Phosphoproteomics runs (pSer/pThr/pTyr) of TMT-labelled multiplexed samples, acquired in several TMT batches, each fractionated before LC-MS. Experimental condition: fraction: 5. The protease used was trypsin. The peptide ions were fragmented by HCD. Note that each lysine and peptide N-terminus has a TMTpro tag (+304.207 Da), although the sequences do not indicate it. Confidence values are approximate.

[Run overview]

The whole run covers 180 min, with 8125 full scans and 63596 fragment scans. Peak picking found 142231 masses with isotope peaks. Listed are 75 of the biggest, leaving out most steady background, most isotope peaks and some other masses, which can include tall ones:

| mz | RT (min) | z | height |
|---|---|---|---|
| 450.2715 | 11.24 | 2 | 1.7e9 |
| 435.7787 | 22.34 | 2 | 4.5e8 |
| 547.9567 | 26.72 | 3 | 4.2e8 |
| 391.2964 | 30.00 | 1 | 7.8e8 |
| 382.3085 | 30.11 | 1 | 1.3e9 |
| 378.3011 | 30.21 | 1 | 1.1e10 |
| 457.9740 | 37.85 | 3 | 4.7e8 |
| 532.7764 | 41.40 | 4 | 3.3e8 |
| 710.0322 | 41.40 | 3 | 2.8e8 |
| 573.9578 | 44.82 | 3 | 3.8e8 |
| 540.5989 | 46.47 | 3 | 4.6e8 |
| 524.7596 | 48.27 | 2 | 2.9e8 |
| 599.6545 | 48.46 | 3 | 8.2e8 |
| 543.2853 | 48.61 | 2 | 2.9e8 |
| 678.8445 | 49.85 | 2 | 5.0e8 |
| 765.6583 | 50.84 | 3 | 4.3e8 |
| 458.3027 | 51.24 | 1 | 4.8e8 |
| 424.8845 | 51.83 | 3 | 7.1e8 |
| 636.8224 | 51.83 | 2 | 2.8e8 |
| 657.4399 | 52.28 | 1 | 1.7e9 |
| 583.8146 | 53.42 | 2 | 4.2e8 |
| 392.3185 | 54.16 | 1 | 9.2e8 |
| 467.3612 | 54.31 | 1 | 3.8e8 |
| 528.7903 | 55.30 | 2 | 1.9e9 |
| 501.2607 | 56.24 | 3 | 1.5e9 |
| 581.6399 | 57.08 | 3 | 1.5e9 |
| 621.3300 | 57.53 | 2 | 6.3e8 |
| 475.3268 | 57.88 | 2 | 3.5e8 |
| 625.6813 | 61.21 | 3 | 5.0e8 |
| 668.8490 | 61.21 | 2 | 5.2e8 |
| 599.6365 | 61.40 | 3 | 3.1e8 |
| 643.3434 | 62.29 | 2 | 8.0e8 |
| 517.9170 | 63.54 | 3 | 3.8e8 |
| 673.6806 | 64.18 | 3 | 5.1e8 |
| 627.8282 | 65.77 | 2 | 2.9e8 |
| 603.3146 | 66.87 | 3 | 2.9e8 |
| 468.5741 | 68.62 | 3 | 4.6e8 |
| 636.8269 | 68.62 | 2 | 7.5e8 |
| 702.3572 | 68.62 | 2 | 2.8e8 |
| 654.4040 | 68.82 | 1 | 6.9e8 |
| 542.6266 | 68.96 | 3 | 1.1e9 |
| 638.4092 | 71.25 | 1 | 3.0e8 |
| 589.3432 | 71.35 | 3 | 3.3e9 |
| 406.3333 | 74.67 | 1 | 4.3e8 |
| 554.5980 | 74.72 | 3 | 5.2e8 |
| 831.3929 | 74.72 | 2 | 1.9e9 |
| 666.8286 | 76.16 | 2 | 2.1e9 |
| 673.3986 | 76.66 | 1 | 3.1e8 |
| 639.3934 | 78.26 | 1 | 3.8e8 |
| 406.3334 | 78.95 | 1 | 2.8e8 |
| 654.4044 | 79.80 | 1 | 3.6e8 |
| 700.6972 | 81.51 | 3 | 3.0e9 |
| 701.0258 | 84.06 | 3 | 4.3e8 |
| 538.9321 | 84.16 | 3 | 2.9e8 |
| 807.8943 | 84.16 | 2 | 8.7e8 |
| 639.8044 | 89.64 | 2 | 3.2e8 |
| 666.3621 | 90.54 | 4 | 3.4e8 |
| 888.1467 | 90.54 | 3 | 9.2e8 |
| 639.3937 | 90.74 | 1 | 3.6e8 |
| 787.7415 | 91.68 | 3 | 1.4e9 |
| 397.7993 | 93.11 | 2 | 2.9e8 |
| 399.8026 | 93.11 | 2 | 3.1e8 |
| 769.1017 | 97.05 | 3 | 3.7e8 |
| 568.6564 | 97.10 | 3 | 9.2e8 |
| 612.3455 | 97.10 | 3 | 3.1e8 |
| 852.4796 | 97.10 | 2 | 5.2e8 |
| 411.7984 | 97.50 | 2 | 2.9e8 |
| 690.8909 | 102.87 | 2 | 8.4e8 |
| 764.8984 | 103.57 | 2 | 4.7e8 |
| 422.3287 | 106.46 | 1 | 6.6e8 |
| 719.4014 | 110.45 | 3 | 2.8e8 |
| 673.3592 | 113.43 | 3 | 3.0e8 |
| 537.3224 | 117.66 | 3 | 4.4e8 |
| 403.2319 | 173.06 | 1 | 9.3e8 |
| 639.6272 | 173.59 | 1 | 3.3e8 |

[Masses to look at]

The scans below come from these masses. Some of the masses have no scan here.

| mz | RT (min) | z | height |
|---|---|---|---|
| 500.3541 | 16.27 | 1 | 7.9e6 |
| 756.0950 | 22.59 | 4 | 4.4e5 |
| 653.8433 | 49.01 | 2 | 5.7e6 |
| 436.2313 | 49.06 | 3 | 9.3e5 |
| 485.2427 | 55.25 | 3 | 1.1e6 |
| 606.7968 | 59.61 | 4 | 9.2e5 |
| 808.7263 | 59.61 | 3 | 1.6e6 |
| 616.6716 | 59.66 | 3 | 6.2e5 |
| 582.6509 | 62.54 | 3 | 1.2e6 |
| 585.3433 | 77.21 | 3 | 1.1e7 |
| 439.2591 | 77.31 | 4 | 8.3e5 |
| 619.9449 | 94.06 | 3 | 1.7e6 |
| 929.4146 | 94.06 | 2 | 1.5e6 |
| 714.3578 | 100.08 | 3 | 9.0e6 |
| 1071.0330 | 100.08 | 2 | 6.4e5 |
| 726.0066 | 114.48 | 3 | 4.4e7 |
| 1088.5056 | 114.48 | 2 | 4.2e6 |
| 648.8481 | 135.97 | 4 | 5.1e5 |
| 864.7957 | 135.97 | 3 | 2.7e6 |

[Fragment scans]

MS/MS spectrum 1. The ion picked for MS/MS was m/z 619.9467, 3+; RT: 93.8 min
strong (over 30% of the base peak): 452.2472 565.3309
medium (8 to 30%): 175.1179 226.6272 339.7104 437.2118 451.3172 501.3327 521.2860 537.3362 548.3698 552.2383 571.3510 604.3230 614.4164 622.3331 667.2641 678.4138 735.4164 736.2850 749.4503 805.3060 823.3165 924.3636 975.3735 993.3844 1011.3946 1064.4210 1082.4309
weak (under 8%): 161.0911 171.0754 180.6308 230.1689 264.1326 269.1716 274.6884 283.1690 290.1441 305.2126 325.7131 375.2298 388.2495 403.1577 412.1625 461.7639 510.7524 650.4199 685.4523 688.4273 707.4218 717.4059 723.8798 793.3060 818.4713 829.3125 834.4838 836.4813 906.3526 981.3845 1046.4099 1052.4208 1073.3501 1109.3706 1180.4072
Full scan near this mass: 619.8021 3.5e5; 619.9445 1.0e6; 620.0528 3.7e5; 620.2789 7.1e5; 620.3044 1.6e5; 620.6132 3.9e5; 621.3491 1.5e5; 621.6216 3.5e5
Ions assigned:
mz,ion
175.1179,y1 +R
290.1441,y2 +D
437.2118,y3 +F
552.2383,y4 +D
667.2641,y5 +D
1109.3706,y9
1180.4072,y10 +A
452.2472,b1 +M[+15.9949]
565.3309,b2 +L
678.4138,b3 +L
749.4503,b4 +A
836.4813,b5 +S
736.2850,y6-H3PO4
823.3165,y7-H3PO4
412.1625,y7-H3PO4^2+
924.3636,y8-H3PO4
1011.3946,y9-H3PO4
1082.4309,y10-H3PO4
501.3327,b2-CH4SO
614.4164,b3-CH4SO
685.4523,b4-CH4SO
818.4713,b5-H2O
537.3362,a2
650.4199,a3
305.2126,cleaved tag
Leading candidate: M[+15.9949]LLASTSS[+79.9663]DDFDR, 90%; or M[+15.9949]LLASTS[+79.9663]SDDFDR, 5%

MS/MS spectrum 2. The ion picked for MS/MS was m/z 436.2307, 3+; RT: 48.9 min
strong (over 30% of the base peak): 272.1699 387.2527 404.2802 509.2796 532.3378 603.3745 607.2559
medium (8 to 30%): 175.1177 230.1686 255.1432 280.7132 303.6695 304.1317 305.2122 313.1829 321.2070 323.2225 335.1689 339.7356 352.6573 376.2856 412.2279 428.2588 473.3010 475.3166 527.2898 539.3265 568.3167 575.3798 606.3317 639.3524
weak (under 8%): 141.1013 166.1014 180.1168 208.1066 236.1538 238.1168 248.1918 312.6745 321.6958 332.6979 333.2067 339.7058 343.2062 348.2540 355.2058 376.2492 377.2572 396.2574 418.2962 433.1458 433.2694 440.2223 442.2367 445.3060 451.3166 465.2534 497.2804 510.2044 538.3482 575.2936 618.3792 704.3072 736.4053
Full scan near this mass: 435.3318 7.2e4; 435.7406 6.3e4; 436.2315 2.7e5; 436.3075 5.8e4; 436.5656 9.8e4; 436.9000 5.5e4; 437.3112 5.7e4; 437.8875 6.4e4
Ions assigned:
mz,ion
175.1177,y1 +R
272.1699,y2 +P
510.2044,y4 +GT[+79.9663]
607.2559,y5 +P
304.1317,y5^2+
704.3072,y6 +P
352.6573,y6^2+
404.2802,b1 +V
475.3166,b2 +A
532.3378,b3 +G
603.3745,b4 +A
255.1432,y2-NH3
355.2058,y3-H3PO4
412.2279,y4-H3PO4
509.2796,y5-H3PO4
606.3317,y6-H3PO4
303.6695,y6-H3PO4^2+
376.2856,a1
575.3798,a4
433.1458,int PPGT[+79.9663]
305.2122,cleaved tag
Leading candidate: VAGAPPGT[+79.9663]PR, 99%

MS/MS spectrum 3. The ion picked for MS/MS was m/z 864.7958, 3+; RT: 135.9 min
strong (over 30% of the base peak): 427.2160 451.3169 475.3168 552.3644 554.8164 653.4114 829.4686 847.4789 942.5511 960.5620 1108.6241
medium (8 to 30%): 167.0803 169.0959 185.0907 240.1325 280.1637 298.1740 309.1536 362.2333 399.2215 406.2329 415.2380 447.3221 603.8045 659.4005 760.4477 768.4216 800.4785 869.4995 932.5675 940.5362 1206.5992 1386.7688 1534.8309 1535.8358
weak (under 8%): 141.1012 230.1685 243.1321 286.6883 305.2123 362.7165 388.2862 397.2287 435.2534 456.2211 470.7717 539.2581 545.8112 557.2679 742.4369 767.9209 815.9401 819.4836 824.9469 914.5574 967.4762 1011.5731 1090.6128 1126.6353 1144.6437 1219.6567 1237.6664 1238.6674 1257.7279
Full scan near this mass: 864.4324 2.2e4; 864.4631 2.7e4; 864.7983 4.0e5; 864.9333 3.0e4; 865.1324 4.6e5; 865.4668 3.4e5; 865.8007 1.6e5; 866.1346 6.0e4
Ions assigned:
mz,ion
451.3169,y1 +K
552.3644,y2 +T
653.4114,y3 +T
800.4785,y4 +F
967.4762,y5 +S[+79.9663]
1206.5992,y8 +PAA
603.8045,y8^2+
362.2333,b1 +G
475.3168,b2 +I
659.4005,b4 +PS
760.4477,b5 +T
847.4789,b6 +S
960.5620,b7 +I
1144.6437,b9 +PS
1257.7279,b10 +L
1386.7688,b11 +E
869.4995,y5-H3PO4
435.2534,y5-H3PO4^2+
940.5362,y6-H3PO4
470.7717,y6-H3PO4^2+
1011.5731,y7-H3PO4
1108.6241,y8-H3PO4
554.8164,y8-H3PO4^2+
1237.6664,y9-H3PO4
1534.8309,y12-H3PO4
767.9209,y12-H3PO4^2+
742.4369,b5-H2O
829.4686,b6-H2O
942.5511,b7-H2O
1126.6353,b9-H2O
447.3221,a2
819.4836,a6
932.5675,a7
141.1012,int PA-CO
167.0803,int PS-H2O
169.0959,int PA
185.0907,int PS
240.1325,int PAA
243.1321,int LE
280.1637,int IPS-H2O
298.1740,int IPS
399.2215,int IPST
427.2160,int PSLE
305.2123,cleaved tag
768.4216,y12-H3PO4^2+ isotope
1238.6674,y9-H3PO4 isotope
1535.8358,y12-H3PO4 isotope
Leading candidate: GIPSTSIPSLEPAAS[+79.9663]FTTK, 99%

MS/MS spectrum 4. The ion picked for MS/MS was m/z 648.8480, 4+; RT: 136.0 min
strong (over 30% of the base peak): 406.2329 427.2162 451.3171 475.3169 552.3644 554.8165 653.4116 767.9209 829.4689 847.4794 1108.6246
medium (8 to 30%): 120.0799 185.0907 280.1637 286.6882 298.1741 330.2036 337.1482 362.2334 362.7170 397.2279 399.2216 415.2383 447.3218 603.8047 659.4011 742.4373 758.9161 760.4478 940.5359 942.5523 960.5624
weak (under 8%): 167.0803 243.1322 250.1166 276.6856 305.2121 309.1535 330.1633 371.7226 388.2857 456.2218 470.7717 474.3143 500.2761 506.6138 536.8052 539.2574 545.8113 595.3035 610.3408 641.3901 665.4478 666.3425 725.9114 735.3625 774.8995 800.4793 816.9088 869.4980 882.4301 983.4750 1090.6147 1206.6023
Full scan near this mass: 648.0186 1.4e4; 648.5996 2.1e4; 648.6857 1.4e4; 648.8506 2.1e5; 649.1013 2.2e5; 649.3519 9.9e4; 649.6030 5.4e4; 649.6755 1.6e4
Same neutral mass as scan 3, in a different charge state and at about the same time. The peaks in common include scan 3's b6, b7, y1, y2, y3, y4, y8 and y8^2+.
Ions assigned:
mz,ion
451.3171,y1 +K
552.3644,y2 +T
276.6856,y2^2+
653.4116,y3 +T
800.4793,y4 +F
1206.6023,y8
603.8047,y8^2+
816.9088,y12^2+
362.2334,b1 +G
475.3169,b2 +I
659.4011,b4 +PS
760.4478,b5 +T
847.4794,b6 +S
960.5624,b7 +I
869.4980,y5-H3PO4
940.5359,y6-H3PO4
470.7717,y6-H3PO4^2+
1108.6246,y8-H3PO4
554.8165,y8-H3PO4^2+
767.9209,y12-H3PO4^2+
641.3901,b4-H2O
742.4373,b5-H2O
829.4689,b6-H2O
942.5523,b7-H2O
447.3218,a2
167.0803,int PS-H2O
185.0907,int PS
243.1322,int LE
280.1637,int IPS-H2O
298.1741,int IPS
330.1633,int SLE
399.2216,int IPST
427.2162,int PSLE
595.3035,int PSLEPA
120.0799,imm(F)
305.2121,cleaved tag
Leading candidate: GIPSTSIPSLEPAAS[+79.9663]FTTK, 98%

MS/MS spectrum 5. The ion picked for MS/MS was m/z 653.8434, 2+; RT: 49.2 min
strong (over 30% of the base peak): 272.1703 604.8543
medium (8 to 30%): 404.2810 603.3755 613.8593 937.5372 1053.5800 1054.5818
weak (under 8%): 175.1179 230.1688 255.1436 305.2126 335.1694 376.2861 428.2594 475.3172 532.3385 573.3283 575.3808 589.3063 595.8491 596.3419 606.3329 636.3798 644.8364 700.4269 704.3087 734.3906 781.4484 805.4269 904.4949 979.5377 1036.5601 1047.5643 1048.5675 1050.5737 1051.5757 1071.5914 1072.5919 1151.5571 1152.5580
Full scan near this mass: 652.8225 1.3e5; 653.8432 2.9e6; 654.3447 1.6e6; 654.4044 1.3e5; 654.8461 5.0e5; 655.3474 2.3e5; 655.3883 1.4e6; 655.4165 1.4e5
Same neutral mass as scan 2, at another charge and at about the same time. Recurring here: scan 2's b1, b2, b3, b4, y1, y2 and y6.
Ions assigned:
mz,ion
175.1179,y1 +R
272.1703,y2 +P
704.3087,y6
404.2810,b1 +V
475.3172,b2 +A
532.3385,b3 +G
603.3755,b4 +A
700.4269,b5 +P
255.1436,y2-NH3
606.3329,y6-H3PO4
734.3906,y8-H3PO4
805.4269,y9-H3PO4
937.5372,b8-H3PO4
376.2861,a1
575.3808,a4
604.8543,precursor-H3PO4^2+
644.8364,precursor-H2O^2+
305.2126,cleaved tag
Leading candidate: VAGAPPGT[+79.9663]PR, 99%

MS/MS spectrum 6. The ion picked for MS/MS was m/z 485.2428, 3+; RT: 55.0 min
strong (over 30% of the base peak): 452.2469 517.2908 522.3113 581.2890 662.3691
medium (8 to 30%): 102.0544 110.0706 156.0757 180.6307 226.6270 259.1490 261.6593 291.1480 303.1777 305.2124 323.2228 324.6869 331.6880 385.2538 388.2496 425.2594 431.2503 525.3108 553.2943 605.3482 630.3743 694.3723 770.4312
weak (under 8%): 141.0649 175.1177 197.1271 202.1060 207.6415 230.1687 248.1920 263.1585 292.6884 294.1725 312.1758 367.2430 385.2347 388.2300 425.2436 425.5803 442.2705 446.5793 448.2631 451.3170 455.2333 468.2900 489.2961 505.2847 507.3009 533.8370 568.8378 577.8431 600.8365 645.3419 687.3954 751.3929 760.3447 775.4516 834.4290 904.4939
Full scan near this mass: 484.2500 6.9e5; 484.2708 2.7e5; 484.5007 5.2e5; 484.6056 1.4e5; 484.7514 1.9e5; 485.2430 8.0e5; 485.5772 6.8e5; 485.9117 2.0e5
Ions assigned:
mz,ion
156.0757,y1 +H
312.1758,y2 +R
425.2594,y3 +L
522.3113,y4 +P
261.6593,y4^2+
760.3447,y6 +GT[+79.9663]
452.2469,b1 +M[+15.9949]
581.2890,b2 +E
694.3723,b3 +L
751.3929,b4 +G
505.2847,y4-NH3
605.3482,y5-H3PO4
303.1777,y5-H3PO4^2+
662.3691,y6-H3PO4
331.6880,y6-H3PO4^2+
775.4516,y7-H3PO4
388.2300,y7-H3PO4^2+
904.4939,y8-H3PO4
517.2908,b2-CH4SO
630.3743,b3-CH4SO
687.3954,b4-CH4SO
834.4290,b5-H3PO4
600.8365,b8-H3PO4^2+
553.2943,a2
367.2430,int PLR
102.0544,imm(E)
110.0706,imm(H)
305.2124,cleaved tag
Leading candidate: M[+15.9949]ELGT[+79.9663]PLRH, 99%

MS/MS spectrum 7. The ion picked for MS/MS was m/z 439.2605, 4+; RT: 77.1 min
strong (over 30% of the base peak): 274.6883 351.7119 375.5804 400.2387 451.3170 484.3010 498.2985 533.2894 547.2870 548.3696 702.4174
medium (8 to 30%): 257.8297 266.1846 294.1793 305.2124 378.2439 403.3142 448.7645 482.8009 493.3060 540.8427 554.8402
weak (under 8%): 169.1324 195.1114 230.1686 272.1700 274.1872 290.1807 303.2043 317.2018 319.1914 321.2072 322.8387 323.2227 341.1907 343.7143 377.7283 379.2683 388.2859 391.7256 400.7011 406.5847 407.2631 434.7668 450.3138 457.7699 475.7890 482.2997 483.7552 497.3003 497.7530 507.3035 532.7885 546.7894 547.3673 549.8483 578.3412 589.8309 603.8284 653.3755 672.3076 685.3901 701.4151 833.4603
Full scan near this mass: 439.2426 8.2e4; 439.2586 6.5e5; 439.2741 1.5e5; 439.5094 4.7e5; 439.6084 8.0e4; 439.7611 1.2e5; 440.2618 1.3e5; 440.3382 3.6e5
Ions assigned:
mz,ion
451.3170,y1 +K
548.3696,y2 +P
274.6883,y2^2+
317.2018,b3^2+ +RTA
400.7011,b4^2+ +S[+79.9663]
497.7530,b6^2+ +PP
547.2870,b7^2+ +V
603.8284,b8^2+ +L
702.4174,b4-H3PO4
351.7119,b4-H3PO4^2+
400.2387,b5-H3PO4^2+
448.7645,b6-H3PO4^2+
498.2985,b7-H3PO4^2+
554.8402,b8-H3PO4^2+
195.1114,int PP
294.1793,int PPV
407.2631,int PPVL
305.2124,cleaved tag
Leading candidate: RTAS[+79.9663]PPVLPK, 98%

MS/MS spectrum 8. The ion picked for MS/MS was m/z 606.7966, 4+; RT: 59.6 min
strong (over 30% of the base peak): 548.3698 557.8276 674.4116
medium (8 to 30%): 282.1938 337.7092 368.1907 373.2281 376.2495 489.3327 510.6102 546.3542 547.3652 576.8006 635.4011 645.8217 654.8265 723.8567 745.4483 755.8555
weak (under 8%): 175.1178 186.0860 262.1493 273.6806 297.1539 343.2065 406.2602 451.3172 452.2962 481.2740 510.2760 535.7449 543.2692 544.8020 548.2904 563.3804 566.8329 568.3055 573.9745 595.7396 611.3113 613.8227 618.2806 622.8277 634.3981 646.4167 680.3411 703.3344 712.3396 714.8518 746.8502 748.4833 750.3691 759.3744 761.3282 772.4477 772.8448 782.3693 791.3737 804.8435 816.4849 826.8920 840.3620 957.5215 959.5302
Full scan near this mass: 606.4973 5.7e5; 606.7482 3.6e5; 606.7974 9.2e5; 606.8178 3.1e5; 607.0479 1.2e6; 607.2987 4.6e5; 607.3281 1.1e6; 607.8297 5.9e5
Ions assigned:
mz,ion
175.1178,y1 +R
548.2904,y6^2+
576.8006,y7^2+ +G
761.3282,y10^2+ +DSS[+79.9663]
804.8435,y11^2+ +S
840.3620,y12^2+ +A
376.2495,b1 +A
489.3327,b2 +L
546.3542,b3 +G
674.4116,b4 +Q
745.4483,b5 +A
816.4849,b6 +A
544.8020,y7-CH4SO^2+
611.3113,y8-H3PO4^2+
654.8265,y9-H3PO4^2+
712.3396,y10-H3PO4^2+
755.8555,y11-H3PO4^2+
772.8448,y11-CH4SO^2+
791.3737,y12-H3PO4^2+
826.8920,y13-H3PO4^2+
646.4167,a4
Leading candidate: ALGQAASDSS[+79.9663]GPEDM[+15.9949]KR, 85%; or ALGQAASDS[+79.9663]SGPEDM[+15.9949]KR, 10%

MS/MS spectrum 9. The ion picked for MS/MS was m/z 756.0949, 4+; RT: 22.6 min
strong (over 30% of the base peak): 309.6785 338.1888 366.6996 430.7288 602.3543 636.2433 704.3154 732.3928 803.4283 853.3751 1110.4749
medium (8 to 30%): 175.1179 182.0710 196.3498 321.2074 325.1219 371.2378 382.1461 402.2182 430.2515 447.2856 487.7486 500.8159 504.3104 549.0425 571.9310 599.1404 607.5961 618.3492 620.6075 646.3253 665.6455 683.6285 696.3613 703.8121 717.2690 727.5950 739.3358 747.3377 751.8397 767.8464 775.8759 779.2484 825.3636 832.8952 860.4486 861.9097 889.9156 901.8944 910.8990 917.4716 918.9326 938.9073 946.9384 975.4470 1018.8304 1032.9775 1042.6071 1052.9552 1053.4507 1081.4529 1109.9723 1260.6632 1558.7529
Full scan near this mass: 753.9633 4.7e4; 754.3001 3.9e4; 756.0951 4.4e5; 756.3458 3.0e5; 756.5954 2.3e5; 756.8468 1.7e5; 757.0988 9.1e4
Ions assigned:
mz,ion
175.1179,y1 +R
371.2378,y3 +PV
703.8121,y17^2+
739.3358,y18^2+ +A
767.8464,y19^2+ +G
853.3751,y22^2+ +GGG
938.9073,y25^2+ +GGG
1052.9552,y29^2+
1081.4529,y30^2+ +G
1109.9723,y31^2+ +G
447.2856,b2 +AA
504.3104,b3 +G
618.3492,b5 +GG
732.3928,b7 +GG
803.4283,b8 +A
860.4486,b9 +G
917.4716,b10 +G
975.4470,y10-H2O
775.8759,y21-H3PO4^2+
832.8952,y23-H3PO4^2+
889.9156,y25-H3PO4^2+
946.9384,y27-H3PO4^2+
751.8397,precursor-NH3^4+
704.3154,y17^2+ isotope
1053.4507,y29^2+ isotope
1110.4749,y31^2+ isotope
Leading candidate: AAGGGGGAGGGGGGGGGGGGGAGGGGAGGGAGGGRS[+79.9663]PVR, 70%

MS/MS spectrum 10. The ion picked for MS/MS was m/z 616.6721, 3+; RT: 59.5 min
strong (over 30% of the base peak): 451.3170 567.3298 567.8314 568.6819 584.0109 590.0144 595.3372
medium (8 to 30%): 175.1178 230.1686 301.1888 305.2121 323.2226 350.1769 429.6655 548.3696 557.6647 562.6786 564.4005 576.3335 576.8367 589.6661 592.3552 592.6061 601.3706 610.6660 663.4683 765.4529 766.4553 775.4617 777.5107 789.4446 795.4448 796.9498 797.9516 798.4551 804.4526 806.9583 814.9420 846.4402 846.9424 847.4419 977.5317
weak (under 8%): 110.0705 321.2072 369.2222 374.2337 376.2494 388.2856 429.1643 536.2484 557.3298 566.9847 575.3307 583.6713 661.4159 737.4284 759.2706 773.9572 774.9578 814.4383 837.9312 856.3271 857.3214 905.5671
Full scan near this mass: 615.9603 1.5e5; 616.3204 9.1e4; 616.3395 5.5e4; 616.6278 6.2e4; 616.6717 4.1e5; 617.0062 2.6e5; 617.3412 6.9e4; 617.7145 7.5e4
Ions assigned:
mz,ion
451.3170,y1 +K
564.4005,y2 +L
663.4683,y3 +V
777.5107,y4 +N
905.5671,y5 +Q
575.3307,y7^2+ +PM[+15.9949]
376.2494,b1 +A
350.1769,b3^2+ +RS[+79.9663]
536.2484,b6^2+ +PM[+15.9949]Q
601.3706,b3-H3PO4
301.1888,b3-H3PO4^2+
584.0109,precursor-H3PO4^3+
595.3372,precursor-CH4SO^3+
610.6660,precursor-H2O^3+
305.2121,cleaved tag
Leading candidate: ARS[+79.9663]PM[+15.9949]QNVLK, 98%

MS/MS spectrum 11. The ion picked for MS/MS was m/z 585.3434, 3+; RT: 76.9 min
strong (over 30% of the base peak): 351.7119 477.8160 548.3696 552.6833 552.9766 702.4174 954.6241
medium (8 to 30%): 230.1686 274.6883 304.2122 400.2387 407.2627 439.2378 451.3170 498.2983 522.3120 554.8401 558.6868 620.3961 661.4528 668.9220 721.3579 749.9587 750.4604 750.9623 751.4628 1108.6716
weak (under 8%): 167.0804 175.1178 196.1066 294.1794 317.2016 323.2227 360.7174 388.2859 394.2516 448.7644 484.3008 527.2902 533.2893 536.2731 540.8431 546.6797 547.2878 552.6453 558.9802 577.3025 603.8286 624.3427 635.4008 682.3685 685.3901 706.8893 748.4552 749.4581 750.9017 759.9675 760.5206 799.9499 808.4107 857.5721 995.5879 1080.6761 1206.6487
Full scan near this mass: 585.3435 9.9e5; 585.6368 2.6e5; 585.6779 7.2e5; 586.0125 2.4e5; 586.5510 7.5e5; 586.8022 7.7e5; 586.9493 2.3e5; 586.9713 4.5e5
Same neutral mass as scan 7, at another charge and at about the same time. Shared peaks include that scan's b3^2+, b7^2+, b8^2+, y1, y2 and y2^2+.
Ions assigned:
mz,ion
451.3170,y1 +K
548.3696,y2 +P
274.6883,y2^2+
661.4528,y3 +L
760.5206,y4 +V
857.5721,y5 +P
954.6241,y6 +P
477.8160,y6^2+
317.2016,b3^2+ +RTA
547.2878,b7^2+
1206.6487,b8 +L
603.8286,b8^2+
702.4174,b4-H3PO4
351.7119,b4-H3PO4^2+
400.2387,b5-H3PO4^2+
448.7644,b6-H3PO4^2+
995.5879,b7-H3PO4
498.2983,b7-H3PO4^2+
1108.6716,b8-H3PO4
554.8401,b8-H3PO4^2+
552.6833,precursor-H3PO4^3+
294.1794,int PPV
407.2627,int PPVL
Leading candidate: RTAS[+79.9663]PPVLPK, 99%

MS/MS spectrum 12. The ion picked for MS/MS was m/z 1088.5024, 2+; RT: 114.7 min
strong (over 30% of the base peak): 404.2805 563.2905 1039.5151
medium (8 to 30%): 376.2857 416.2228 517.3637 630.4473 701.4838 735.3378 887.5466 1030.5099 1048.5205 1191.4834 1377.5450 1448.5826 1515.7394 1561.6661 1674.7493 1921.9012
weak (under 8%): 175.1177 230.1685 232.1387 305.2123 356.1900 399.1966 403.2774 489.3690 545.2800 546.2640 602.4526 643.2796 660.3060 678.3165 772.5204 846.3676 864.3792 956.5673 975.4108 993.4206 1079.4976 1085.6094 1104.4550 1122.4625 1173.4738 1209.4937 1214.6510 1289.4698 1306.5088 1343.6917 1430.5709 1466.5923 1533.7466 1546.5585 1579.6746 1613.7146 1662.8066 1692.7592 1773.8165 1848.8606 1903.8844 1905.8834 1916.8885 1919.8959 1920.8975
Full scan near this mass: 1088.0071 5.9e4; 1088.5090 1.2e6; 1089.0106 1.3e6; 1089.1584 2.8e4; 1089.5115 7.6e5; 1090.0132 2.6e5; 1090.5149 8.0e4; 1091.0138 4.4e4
Ions assigned:
mz,ion
175.1177,y1 +R
232.1387,y2 +G
416.2228,y4 +PS
563.2905,y5 +F
678.3165,y6 +D
735.3378,y7 +G
864.3792,y8 +E
993.4206,y9 +E
1122.4625,y10 +E
1289.4698,y11 +S[+79.9663]
1546.5585,y14 +AAD
404.2805,b1 +V
517.3637,b2 +L
630.4473,b3 +L
701.4838,b4 +A
772.5204,b5 +A
887.5466,b6 +D
1613.7146,b12
399.1966,y4-NH3
545.2800,y5-H2O
546.2640,y5-NH3
660.3060,y6-H2O
846.3676,y8-H2O
975.4108,y9-H2O
1104.4550,y10-H2O
1191.4834,y11-H3PO4
1306.5088,y12-H3PO4
1377.5450,y13-H3PO4
1448.5826,y14-H3PO4
1561.6661,y15-H3PO4
1674.7493,y16-H3PO4
956.5673,b7-H3PO4
1085.6094,b8-H3PO4
1214.6510,b9-H3PO4
1343.6917,b10-H3PO4
1515.7394,b12-H3PO4
1662.8066,b13-H3PO4
376.2857,a1
489.3690,a2
602.4526,a3
1039.5151,precursor-H3PO4^2+
1079.4976,precursor-H2O^2+
305.2123,cleaved tag
Leading candidate: VLLAADS[+79.9663]EEEGDFPSGR, 99%

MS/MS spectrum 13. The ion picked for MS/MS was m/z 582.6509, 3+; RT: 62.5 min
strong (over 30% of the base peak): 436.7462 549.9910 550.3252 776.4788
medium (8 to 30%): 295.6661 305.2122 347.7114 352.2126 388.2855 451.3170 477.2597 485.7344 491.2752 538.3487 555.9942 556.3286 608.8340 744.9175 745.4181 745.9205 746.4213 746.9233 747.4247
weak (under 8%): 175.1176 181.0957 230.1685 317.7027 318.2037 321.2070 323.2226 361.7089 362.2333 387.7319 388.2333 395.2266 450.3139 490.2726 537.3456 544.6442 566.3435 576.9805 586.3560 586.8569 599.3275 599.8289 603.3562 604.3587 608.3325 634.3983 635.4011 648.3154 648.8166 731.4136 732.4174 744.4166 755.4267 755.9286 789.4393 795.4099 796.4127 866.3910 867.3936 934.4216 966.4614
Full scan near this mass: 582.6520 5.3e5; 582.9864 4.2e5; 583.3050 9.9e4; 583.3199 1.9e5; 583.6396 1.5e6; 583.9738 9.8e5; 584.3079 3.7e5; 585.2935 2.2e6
Ions assigned:
mz,ion
451.3170,y1 +K
566.3435,y2 +D
776.4788,y4 +PL
362.2333,b1 +G
477.2597,b2 +D
395.2266,b5^2+ +GVR
485.7344,b6^2+ +T[+79.9663]
648.3154,b9^2+ +PLD
586.3560,y8-H3PO4^2+
436.7462,b6-H3PO4^2+
599.3275,b9-H3PO4^2+
549.9910,precursor-H3PO4^3+
305.2122,cleaved tag
586.8569,y8-H3PO4^2+ isotope
599.8289,b9-H3PO4^2+ isotope
648.8166,b9^2+ isotope
Leading candidate: GDGVRT[+79.9663]PLDK, 99%

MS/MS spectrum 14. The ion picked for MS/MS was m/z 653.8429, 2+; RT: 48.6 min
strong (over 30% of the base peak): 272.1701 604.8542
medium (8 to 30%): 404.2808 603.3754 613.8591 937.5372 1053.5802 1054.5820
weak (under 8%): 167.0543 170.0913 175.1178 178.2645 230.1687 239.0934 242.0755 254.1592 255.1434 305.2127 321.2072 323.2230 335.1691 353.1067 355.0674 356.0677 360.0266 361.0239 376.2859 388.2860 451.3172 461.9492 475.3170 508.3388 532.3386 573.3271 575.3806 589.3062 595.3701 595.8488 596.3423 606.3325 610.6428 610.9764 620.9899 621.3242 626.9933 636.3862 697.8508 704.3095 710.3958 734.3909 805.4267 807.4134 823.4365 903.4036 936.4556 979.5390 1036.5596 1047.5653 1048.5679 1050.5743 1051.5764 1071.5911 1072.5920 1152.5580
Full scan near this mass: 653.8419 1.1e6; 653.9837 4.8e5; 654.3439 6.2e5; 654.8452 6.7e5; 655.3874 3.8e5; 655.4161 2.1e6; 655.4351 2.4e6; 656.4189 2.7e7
Same neutral mass as scan 2, at another charge and at about the same time. Shared peaks include that scan's b1, b2, b3, b4, y1, y2 and y6.
Ions assigned:
mz,ion
175.1178,y1 +R
272.1701,y2 +P
704.3095,y6
903.4036,y9 +AGA
404.2808,b1 +V
475.3170,b2 +A
532.3386,b3 +G
603.3754,b4 +A
254.1592,y2-H2O
255.1434,y2-NH3
606.3325,y6-H3PO4
734.3909,y8-H3PO4
805.4267,y9-H3PO4
937.5372,b8-H3PO4
376.2859,a1
575.3806,a4
604.8542,precursor-H3PO4^2+
305.2127,cleaved tag
Leading candidate: VAGAPPGT[+79.9663]PR, 99%

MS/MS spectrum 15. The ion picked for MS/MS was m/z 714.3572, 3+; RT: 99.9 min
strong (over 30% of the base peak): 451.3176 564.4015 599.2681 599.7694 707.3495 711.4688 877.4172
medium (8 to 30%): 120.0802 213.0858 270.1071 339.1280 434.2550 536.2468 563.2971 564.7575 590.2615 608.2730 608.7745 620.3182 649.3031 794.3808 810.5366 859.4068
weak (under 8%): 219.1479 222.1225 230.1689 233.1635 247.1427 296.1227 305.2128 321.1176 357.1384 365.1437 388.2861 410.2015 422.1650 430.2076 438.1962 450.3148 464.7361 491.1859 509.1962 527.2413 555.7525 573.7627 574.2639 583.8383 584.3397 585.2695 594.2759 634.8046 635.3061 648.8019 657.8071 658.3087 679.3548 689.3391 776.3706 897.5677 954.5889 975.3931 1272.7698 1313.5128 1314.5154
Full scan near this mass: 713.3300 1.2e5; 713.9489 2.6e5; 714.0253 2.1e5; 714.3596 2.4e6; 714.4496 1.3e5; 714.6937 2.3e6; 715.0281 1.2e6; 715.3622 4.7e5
Ions assigned:
mz,ion
451.3176,y1 +K
564.4015,y2 +I
711.4688,y3 +F
810.5366,y4 +V
897.5677,y5 +S
954.5889,y6 +G
583.8383,y8^2+ +PD
434.2550,b1 +E
563.2971,b2 +E
620.3182,b3 +G
707.3495,b4 +S
794.3808,b5 +S
975.3931,b6 +T[+79.9663]
689.3391,b4-H2O
776.3706,b5-H2O
877.4172,b6-H3PO4
1313.5128,b10-H2O
679.3548,a4
213.0858,int PD
219.1479,int VF-CO
247.1427,int VF
270.1071,int PDG
357.1384,int PDGS
120.0802,imm(F)
305.2128,cleaved tag
584.3397,y8^2+ isotope
1314.5154,b10-H2O isotope
Leading candidate: EEGSST[+79.9663]PDGSVFIK, 98%

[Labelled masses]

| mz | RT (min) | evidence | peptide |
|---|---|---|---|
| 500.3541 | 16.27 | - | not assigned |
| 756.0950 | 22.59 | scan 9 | AAGGGGGAGGGGGGGGGGGGGAGGGGAGGGAGGGRS[+79.9663]PVR (uncertain) |
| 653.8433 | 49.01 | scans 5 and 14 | VAGAPPGT[+79.9663]PR |
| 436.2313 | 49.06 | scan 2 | VAGAPPGT[+79.9663]PR |
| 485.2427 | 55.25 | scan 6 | M[+15.9949]ELGT[+79.9663]PLRH |
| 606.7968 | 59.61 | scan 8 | ALGQAASDSS[+79.9663]GPEDM[+15.9949]KR (site uncertain) |
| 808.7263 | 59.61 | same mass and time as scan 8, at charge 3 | ALGQAASDSS[+79.9663]GPEDM[+15.9949]KR (site uncertain) |
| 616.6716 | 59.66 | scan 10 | ARS[+79.9663]PM[+15.9949]QNVLK |
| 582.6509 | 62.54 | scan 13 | GDGVRT[+79.9663]PLDK |
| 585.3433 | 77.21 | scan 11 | RTAS[+79.9663]PPVLPK |
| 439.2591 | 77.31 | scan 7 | RTAS[+79.9663]PPVLPK |
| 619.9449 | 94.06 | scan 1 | M[+15.9949]LLASTSS[+79.9663]DDFDR (site uncertain) |
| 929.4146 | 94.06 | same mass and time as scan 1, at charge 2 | M[+15.9949]LLASTSS[+79.9663]DDFDR (site uncertain) |
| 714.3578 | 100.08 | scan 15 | EEGSST[+79.9663]PDGSVFIK |
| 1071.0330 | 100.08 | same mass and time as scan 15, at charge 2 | EEGSST[+79.9663]PDGSVFIK |
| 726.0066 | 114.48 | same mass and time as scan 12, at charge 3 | VLLAADS[+79.9663]EEEGDFPSGR |
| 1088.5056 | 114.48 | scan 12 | VLLAADS[+79.9663]EEEGDFPSGR |
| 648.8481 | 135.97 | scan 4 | GIPSTSIPSLEPAAS[+79.9663]FTTK |
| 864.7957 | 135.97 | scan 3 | GIPSTSIPSLEPAAS[+79.9663]FTTK |